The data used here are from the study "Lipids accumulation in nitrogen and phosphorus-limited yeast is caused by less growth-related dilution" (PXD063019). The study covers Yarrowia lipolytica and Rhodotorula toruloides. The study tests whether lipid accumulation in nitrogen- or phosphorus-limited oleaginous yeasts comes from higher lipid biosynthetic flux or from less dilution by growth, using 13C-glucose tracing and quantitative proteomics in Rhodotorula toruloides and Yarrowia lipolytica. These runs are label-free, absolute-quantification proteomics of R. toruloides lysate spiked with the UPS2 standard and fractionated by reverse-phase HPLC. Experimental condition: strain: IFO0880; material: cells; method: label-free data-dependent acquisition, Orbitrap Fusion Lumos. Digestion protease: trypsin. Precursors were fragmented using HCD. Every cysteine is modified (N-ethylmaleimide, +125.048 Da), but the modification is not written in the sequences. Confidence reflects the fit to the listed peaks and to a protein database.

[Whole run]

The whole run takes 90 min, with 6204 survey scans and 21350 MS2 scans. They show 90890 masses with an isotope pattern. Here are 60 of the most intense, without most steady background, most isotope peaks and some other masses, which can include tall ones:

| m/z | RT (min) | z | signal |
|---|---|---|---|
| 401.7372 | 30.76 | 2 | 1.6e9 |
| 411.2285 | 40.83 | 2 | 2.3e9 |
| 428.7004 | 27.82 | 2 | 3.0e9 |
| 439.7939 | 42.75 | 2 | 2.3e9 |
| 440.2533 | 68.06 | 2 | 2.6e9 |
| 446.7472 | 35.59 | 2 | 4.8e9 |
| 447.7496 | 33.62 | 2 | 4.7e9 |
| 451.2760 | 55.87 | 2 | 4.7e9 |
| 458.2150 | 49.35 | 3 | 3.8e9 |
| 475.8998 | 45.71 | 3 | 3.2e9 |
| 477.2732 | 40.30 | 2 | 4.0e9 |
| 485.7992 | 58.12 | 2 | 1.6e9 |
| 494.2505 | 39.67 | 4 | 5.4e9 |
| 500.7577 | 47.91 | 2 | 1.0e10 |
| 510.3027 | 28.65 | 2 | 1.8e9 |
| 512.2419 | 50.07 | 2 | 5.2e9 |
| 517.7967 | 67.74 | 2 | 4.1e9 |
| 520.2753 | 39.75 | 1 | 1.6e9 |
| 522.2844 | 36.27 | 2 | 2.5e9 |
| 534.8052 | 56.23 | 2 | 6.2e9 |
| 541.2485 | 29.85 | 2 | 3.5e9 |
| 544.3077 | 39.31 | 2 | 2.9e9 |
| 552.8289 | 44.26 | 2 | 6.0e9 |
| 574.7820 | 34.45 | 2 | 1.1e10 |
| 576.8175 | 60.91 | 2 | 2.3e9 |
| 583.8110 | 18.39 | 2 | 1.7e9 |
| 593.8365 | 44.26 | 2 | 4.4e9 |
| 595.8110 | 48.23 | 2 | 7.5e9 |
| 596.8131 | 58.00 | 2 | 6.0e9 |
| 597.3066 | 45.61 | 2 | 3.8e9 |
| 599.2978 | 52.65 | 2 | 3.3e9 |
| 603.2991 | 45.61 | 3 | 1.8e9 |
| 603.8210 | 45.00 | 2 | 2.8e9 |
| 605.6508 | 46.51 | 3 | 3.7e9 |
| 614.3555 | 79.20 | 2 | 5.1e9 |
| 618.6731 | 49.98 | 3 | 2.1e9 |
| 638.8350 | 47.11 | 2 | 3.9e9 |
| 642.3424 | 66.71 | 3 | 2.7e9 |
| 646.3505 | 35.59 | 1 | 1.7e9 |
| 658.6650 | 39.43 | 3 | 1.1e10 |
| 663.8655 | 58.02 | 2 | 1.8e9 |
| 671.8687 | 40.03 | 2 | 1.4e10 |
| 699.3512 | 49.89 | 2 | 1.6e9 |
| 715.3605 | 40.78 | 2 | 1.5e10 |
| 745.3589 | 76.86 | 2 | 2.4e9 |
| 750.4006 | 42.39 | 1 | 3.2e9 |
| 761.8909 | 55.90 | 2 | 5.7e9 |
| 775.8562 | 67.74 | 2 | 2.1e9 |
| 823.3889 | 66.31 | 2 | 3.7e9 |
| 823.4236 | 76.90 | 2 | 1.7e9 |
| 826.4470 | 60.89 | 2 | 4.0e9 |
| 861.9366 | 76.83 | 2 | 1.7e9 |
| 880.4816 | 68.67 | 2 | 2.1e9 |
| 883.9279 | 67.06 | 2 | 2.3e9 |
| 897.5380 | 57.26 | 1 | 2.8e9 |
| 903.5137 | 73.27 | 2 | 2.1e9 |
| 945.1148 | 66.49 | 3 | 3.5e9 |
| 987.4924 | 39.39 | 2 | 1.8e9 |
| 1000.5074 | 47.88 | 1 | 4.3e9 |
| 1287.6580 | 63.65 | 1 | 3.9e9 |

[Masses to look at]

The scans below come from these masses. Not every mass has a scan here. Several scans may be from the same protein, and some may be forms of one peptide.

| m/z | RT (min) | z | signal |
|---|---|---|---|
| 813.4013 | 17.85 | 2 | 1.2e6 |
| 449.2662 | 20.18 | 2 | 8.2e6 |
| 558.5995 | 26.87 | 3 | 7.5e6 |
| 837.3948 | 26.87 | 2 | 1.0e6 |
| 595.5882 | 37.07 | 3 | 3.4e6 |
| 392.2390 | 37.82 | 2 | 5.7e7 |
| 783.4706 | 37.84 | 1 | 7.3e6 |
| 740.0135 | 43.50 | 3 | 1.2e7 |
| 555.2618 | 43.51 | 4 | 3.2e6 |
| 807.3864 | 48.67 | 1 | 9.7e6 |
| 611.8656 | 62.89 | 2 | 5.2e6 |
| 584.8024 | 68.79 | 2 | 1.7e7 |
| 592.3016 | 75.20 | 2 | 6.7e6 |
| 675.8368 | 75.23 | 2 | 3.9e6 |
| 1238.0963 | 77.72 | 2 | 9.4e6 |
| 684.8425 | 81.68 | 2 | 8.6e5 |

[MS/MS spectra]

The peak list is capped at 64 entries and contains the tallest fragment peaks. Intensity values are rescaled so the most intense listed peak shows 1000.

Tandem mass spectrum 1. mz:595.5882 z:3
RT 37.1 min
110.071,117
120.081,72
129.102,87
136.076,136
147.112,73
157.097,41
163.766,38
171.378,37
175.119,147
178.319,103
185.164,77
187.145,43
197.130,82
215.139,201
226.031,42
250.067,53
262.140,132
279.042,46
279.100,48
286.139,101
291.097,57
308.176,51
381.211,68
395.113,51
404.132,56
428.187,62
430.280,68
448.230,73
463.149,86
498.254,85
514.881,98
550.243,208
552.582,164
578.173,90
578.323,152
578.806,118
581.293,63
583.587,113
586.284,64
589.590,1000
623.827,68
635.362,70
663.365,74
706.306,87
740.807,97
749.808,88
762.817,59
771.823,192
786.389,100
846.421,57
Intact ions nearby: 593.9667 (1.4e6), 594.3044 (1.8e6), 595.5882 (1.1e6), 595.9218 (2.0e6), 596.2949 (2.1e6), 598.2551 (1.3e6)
Matches: no confident match

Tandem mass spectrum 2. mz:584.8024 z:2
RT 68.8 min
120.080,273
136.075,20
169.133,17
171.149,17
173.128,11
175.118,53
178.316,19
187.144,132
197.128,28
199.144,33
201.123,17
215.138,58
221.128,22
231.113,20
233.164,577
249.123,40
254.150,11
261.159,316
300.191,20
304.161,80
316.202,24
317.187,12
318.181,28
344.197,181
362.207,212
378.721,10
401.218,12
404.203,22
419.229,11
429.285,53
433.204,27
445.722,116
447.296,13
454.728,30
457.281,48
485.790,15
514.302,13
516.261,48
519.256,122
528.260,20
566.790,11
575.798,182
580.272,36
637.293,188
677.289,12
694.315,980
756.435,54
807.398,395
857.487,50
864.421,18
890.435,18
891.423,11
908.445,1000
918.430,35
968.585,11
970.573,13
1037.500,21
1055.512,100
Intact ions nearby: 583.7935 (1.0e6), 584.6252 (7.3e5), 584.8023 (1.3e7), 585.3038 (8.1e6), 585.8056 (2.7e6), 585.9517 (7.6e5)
Matches:
1) LFTLGGFEER [99%]
Protein: Cryptochrome DASH (FGENESH: predicted gene_2.527, A0A0K3CA16)
Labelled peaks: {"immonium F": 120.080, "y1": 175.118, "internal-TL-CO": 187.144, "internal-TL-H2O": 197.128, "internal-TL": 215.138, "internal-FT-CO": 221.128, "internal-FT-H2O": 231.113, "a2": 233.164, "internal-FT": 249.123, "b2": 261.159, "y2": 304.161, "b3-H2O": 344.197, "b3": 362.207, "y7++": 404.203, "internal-FTLG": 419.229, "y3": 433.204, "y8-H2O++": 445.722, "y8++": 454.728, "b4-H2O": 457.281, "b5-H2O": 514.302, "y9-H2O++": 519.256, "y9++": 528.260, "parent-H2O++": 575.798, "y4": 580.272, "y5": 637.293, "y6-NH3": 677.289, "y6": 694.315, "y7": 807.398, "y8-H2O": 890.435, "y8-NH3": 891.423, "y8": 908.445, "y9-H2O": 1037.500, "y9": 1055.512}

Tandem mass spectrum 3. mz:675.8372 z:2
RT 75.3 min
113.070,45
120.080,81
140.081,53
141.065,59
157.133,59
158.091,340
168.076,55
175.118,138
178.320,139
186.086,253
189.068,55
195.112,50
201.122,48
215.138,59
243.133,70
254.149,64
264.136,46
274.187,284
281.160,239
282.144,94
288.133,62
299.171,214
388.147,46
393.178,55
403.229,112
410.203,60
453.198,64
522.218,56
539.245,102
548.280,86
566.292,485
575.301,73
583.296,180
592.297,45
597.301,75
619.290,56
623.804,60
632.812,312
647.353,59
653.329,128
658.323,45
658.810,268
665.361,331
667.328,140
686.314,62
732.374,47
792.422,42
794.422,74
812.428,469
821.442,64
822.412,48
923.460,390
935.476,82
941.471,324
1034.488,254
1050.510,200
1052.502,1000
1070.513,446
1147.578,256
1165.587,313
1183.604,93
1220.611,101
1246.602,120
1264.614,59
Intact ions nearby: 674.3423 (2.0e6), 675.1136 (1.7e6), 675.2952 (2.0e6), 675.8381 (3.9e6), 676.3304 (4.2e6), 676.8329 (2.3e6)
Matches:
1) NALE[-18.0106]EFVYEVR [85%]
Protein: FGENESH: predicted gene_16.44 protein (FGENESH: predicted gene_16.44, A0A0K3CR26)
Labelled peaks: {"immonium F": 120.080, "a2": 158.091, "b2-H2O": 168.076, "y1": 175.118, "b2": 186.086, "y2": 274.187, "b3-H2O": 281.160, "b3-NH3": 282.144, "b3": 299.171, "internal-E[-18.0106]EF": 388.147, "b4-NH3": 393.178, "y3": 403.229, "b4": 410.203, "b5-NH3": 522.218, "b5": 539.245, "y4-H2O": 548.280, "y4": 566.292, "y9++": 583.296, "y5-H2O": 647.353, "a6": 658.323, "y5": 665.361, "parent-NH3++": 667.328, "b6": 686.314, "y6-H2O": 794.422, "y6": 812.428, "y7-H2O": 923.460, "y7": 941.471, "y8-H2O": 1034.488, "y8": 1052.502, "y9-H2O": 1147.578, "y9": 1165.587}

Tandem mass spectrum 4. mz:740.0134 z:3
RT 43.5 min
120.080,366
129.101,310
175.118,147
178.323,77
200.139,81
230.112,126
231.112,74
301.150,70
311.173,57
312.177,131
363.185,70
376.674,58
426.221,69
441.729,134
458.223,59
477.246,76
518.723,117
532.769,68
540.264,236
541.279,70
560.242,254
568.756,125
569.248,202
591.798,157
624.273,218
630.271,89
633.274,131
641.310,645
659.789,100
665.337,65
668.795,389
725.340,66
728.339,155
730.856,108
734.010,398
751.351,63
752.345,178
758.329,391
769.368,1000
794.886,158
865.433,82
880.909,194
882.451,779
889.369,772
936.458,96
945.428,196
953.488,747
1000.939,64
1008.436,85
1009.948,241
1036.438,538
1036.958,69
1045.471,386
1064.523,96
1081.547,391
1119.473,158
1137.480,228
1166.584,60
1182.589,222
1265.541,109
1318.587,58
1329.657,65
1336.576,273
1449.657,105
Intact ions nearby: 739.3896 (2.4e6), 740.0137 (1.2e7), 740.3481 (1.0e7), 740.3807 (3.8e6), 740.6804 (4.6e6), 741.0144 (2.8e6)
Matches:
1) KAEEGDGAMFTQALQTNNHR [99%]
Protein: t-SNARE (AAT19DRAFT_8987, A0A2T0AIU7)
Labelled peaks: {"immonium F": 120.080, "y1": 175.118, "b2": 200.139, "internal-TQ": 230.112, "internal-TQA": 301.150, "b3-H2O": 311.173, "y2": 312.177, "y6-NH3++": 376.674, "y3": 426.221, "y7++": 441.729, "b4": 458.223, "y8++": 477.246, "b10++": 518.723, "y9-NH3++": 532.769, "y4": 540.264, "y9++": 541.279, "b11-H2O++": 560.242, "b11++": 569.248, "y10++": 591.798, "b6": 630.271, "b12++": 633.274, "y5": 641.310, "b13-H2O++": 659.789, "y11++": 665.337, "b13++": 668.795, "b14++": 725.340, "y12++": 730.856, "parent-H2O+++": 734.010, "y6-H2O": 751.351, "y6-NH3": 752.345, "b8": 758.329, "y6": 769.368, "y14++": 794.886, "y7-NH3": 865.433, "y16++": 880.909, "y7": 882.451, "b9": 889.369, "y8-NH3": 936.458, "y17++": 945.428, "y8": 953.488, "y18-H2O++": 1000.939, "a10": 1008.436, "y18++": 1009.948, "b10": 1036.438, "y19-NH3++": 1036.958, "y19++": 1045.471, "y9-NH3": 1064.523, "y9": 1081.547, "b11-H2O": 1119.473, "b11": 1137.480, "y10": 1182.589, "b12": 1265.541, "y11": 1329.657, "b13": 1336.576, "b14": 1449.657}

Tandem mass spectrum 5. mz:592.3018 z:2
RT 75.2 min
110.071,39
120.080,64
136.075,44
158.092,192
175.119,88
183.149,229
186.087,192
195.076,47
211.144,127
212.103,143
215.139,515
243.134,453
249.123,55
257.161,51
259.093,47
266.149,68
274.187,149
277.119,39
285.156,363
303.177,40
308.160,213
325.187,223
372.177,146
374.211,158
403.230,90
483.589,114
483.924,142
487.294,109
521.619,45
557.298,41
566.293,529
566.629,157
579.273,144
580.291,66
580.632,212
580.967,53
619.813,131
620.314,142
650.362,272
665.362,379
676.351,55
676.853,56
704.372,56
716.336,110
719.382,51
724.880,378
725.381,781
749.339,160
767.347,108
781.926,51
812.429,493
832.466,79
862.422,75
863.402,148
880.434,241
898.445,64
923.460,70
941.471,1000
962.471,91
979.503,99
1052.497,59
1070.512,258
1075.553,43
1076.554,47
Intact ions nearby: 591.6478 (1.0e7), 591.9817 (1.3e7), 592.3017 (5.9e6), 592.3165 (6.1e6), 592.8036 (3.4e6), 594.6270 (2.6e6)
Compared with scan 3, the neutral mass is about 167.07 Da lighter. Recurring here: scan 3's y1, y2, y3, y4, y5, y6 and y7. Moved by the same mass: that scan's b4 to 243.134 (b2 here), b5 to 372.177 (b3 here).
Matches:
1) LEEFVYEVR [99%]
Protein: FGENESH: predicted gene_16.44 protein (FGENESH: predicted gene_16.44, A0A0K3CR26)
Labelled peaks: {"immonium F": 120.080, "immonium Y": 136.075, "y1-NH3": 158.092, "y1": 175.119, "a2": 215.139, "b2": 243.134, "internal-EF-CO": 249.123, "y2-NH3": 257.161, "internal-EE": 259.093, "y2": 274.187, "internal-EF": 277.119, "b3": 372.177, "y3": 403.230, "y4": 566.293, "y5": 665.362, "y6": 812.429, "y7-H2O": 923.460, "y7": 941.471, "y8-H2O": 1052.497, "y8": 1070.512}

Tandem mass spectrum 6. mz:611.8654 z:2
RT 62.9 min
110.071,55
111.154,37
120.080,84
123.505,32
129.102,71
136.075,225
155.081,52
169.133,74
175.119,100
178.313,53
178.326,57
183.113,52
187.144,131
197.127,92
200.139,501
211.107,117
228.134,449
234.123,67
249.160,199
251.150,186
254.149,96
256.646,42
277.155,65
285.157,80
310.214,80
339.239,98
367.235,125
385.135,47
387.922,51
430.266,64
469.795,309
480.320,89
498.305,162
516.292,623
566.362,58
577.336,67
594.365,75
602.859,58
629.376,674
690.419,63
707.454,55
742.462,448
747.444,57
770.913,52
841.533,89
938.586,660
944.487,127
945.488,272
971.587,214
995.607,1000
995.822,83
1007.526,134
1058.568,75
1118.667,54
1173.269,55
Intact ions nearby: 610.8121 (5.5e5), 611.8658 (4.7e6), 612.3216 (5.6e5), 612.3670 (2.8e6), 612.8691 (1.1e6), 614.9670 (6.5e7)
Matches:
1) NLGPVILGAAAAR [99%]
Protein: Cryptochrome DASH (FGENESH: predicted gene_2.527, A0A0K3CA16)
Labelled peaks: {"internal-GP": 155.081, "y1": 175.119, "a2": 200.139, "b2-NH3": 211.107, "b2": 228.134, "internal-GPV": 254.149, "b3": 285.157, "internal-PVI": 310.214, "internal-LGPV": 367.235, "y10++": 469.795, "internal-PVILG": 480.320, "y11++": 498.305, "y6": 516.292, "b6-NH3": 577.336, "b6": 594.365, "parent-H2O++": 602.859, "y7": 629.376, "b7-NH3": 690.419, "b7": 707.454, "y8": 742.462, "b8-NH3": 747.444, "y9": 841.533, "y10": 938.586, "y11": 995.607}

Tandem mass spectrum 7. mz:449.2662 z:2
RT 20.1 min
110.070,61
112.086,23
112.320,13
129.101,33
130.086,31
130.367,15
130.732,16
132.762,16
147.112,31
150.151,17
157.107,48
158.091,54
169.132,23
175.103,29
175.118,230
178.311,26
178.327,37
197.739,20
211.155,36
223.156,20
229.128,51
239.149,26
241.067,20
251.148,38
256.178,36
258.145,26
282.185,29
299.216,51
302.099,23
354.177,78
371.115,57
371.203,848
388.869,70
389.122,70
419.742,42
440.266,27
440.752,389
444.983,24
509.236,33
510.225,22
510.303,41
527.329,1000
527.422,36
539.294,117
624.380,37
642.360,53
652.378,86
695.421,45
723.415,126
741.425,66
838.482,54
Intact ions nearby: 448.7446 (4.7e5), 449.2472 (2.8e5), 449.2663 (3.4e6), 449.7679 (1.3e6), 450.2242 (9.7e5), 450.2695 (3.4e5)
Matches:
1) RVDPAIAR [99%]
Protein: Transcription factor iws1 (FGENESH: predicted gene_4.159, A0A0K3CD64)
Labelled peaks: {"immonium R-NH3": 112.086, "y1-H2O": 157.107, "y1-NH3": 158.091, "y1": 175.118, "y2-NH3": 229.128, "b2-NH3": 239.149, "b2": 256.178, "b3-NH3": 354.177, "b3": 371.203, "parent-H2O++": 440.266, "parent-NH3++": 440.752, "y5-NH3": 510.303, "y5": 527.329, "b5": 539.294, "a6": 624.380, "y6": 642.360, "b6": 652.378, "a7": 695.421, "b7": 723.415, "y7": 741.425}

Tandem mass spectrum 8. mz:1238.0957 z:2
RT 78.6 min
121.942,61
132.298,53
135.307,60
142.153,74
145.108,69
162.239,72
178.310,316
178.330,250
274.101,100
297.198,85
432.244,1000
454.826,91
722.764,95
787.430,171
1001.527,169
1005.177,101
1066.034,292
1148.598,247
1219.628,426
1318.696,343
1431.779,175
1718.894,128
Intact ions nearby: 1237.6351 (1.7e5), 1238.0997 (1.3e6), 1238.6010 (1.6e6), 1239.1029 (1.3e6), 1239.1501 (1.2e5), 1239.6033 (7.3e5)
Matches:
1) SADAPADEGTEIVAFDVGNAIPSTK [90%]
Protein: FGENESH: predicted gene_16.44 protein (FGENESH: predicted gene_16.44, A0A0K3CR26)
Labelled peaks: {"b3": 274.101, "y4": 432.244, "y8": 787.430, "y10": 1001.527, "y21++": 1066.034, "y11": 1148.598, "y12": 1219.628, "y13": 1318.696, "y14": 1431.779, "y17": 1718.894}

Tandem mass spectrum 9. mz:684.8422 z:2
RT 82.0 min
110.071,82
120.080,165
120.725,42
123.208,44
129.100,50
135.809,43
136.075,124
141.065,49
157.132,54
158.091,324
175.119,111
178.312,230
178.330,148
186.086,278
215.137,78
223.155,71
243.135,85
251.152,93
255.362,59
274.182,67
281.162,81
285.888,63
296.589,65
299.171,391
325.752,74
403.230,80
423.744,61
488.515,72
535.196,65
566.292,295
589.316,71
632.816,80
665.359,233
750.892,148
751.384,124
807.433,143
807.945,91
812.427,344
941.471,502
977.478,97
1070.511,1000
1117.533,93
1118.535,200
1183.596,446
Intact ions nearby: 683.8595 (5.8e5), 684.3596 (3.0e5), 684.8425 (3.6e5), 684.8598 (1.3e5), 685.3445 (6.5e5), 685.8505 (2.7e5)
Compared with scan 3, this peptide measures about 18.01 Da heavier. Recurring here: scan 3's b2, b3, y1, y3, y4, y5, y6 and y7. Shifted by that mass: scan 3's y8 to 1070.511, y9 to 1183.596.
Matches:
1) NALEEFVYEVR [99%]
Protein: FGENESH: predicted gene_16.44 protein (FGENESH: predicted gene_16.44, A0A0K3CR26)
Labelled peaks: {"immonium F": 120.080, "immonium Y": 136.075, "a2": 158.091, "y1": 175.119, "b2": 186.086, "internal-LE-CO": 215.137, "internal-LE": 243.135, "b3-H2O": 281.162, "b3": 299.171, "y3": 403.230, "y4": 566.292, "y5": 665.359, "y6": 812.427, "y7": 941.471, "y8": 1070.511, "y9": 1183.596}

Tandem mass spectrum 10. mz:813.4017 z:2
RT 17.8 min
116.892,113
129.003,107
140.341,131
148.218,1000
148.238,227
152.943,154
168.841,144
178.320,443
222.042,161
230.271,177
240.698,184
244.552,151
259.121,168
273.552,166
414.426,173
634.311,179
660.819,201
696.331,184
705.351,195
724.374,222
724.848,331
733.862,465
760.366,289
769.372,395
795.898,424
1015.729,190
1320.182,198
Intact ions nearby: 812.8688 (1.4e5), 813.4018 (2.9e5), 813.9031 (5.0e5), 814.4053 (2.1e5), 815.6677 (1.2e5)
Matches: no peptide assigned

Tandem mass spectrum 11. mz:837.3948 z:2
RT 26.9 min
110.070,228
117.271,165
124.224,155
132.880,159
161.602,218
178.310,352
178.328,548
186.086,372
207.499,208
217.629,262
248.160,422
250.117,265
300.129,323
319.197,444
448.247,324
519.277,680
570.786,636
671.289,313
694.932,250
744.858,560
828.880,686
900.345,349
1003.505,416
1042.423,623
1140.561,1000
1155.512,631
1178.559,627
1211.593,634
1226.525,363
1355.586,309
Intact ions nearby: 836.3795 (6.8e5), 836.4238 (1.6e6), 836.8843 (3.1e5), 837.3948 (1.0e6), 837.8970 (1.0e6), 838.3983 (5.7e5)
Matches:
1) GQNYAHNDAAIAEATK [99%]
Protein: catalase (FGENESH: predicted gene_10.46, A0A0K3CK84)
Labelled peaks: {"immonium H": 110.070, "b2": 186.086, "y2": 248.160, "b3": 300.129, "y3": 319.197, "y4": 448.247, "y5": 519.277, "y11++": 570.786, "b6": 671.289, "y14++": 744.858, "parent-NH3++": 828.880, "b8": 900.345, "y10": 1003.505, "b10": 1042.423, "y11": 1140.561, "b11": 1155.512, "y12": 1211.593, "b13": 1355.586}

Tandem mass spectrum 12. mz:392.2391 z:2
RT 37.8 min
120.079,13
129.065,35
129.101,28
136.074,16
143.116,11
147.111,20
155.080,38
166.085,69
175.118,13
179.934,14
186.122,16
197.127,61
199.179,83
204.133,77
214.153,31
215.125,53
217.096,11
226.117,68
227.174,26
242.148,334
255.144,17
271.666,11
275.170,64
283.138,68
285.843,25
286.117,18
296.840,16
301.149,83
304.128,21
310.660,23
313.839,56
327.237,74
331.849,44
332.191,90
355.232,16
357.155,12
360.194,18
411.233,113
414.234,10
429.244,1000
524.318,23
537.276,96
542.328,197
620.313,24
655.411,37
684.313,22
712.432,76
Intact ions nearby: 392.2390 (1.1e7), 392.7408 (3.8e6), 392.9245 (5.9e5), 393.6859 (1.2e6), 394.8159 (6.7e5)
Matches:
1) AGLIPGAGK [99%]
Protein: FGENESH: predicted gene_9.358 protein (FGENESH: predicted gene_9.358, A0A0K3CPN4)
Labelled peaks: {"b2": 129.065, "y1-H2O": 129.101, "y1": 147.111, "internal-PG": 155.080, "y2-H2O": 186.122, "internal-LI-CO": 199.179, "y2": 204.133, "a3": 214.153, "y5++": 215.125, "internal-PGA": 226.117, "internal-LI": 227.174, "b3": 242.148, "y6++": 271.666, "y3": 275.170, "internal-PGAG": 283.138, "a4": 327.237, "y4": 332.191, "b4": 355.232, "y5": 429.244, "y6": 542.328, "y7": 655.411, "y8": 712.432}

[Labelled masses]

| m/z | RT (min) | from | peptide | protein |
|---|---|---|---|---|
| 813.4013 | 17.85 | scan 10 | unknown | - |
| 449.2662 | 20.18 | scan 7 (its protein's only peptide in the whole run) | RVDPAIAR | Transcription factor iws1 (A0A0K3CD64) (rests on one peptide) |
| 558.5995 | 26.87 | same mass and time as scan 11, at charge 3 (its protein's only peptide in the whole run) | GQNYAHNDAAIAEATK | catalase (A0A0K3CK84) (rests on one peptide) |
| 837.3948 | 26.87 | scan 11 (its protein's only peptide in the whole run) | GQNYAHNDAAIAEATK | catalase (A0A0K3CK84) (rests on one peptide) |
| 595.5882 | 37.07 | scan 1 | unknown | - |
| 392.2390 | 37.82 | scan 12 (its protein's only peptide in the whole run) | AGLIPGAGK | FGENESH: predicted gene_9.358 protein (A0A0K3CPN4) (rests on one peptide) |
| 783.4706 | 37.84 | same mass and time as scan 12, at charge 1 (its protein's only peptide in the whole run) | AGLIPGAGK | FGENESH: predicted gene_9.358 protein (A0A0K3CPN4) (rests on one peptide) |
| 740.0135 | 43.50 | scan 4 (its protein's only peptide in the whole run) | KAEEGDGAMFTQALQTNNHR | t-SNARE (A0A2T0AIU7) (rests on one peptide) |
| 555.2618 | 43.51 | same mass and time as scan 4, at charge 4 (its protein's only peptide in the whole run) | KAEEGDGAMFTQALQTNNHR | t-SNARE (A0A2T0AIU7) (rests on one peptide) |
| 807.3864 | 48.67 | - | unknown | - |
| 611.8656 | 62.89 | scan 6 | NLGPVILGAAAAR | Cryptochrome DASH (A0A0K3CA16) |
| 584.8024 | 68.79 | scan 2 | LFTLGGFEER | Cryptochrome DASH (A0A0K3CA16) |
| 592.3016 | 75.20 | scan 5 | LEEFVYEVR | FGENESH: predicted gene_16.44 protein (A0A0K3CR26) |
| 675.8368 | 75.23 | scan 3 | NALE[-18.0106]EFVYEVR | FGENESH: predicted gene_16.44 protein (A0A0K3CR26) |
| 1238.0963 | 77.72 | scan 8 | SADAPADEGTEIVAFDVGNAIPSTK | FGENESH: predicted gene_16.44 protein (A0A0K3CR26) |
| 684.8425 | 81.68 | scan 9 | NALEEFVYEVR | FGENESH: predicted gene_16.44 protein (A0A0K3CR26) |

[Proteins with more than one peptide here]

- Scans 2 and 6: 2 peptides of Cryptochrome DASH (FGENESH: predicted gene_2.527, A0A0K3CA16). These scans cover residues 377-386 and 590-602 of its 658 residues.
- Scans 3, 5, 8 and 9: 3 peptides of FGENESH: predicted gene_16.44 protein (FGENESH: predicted gene_16.44, A0A0K3CR26). These scans cover residues 408-432 and 586-596 of its 793 residues.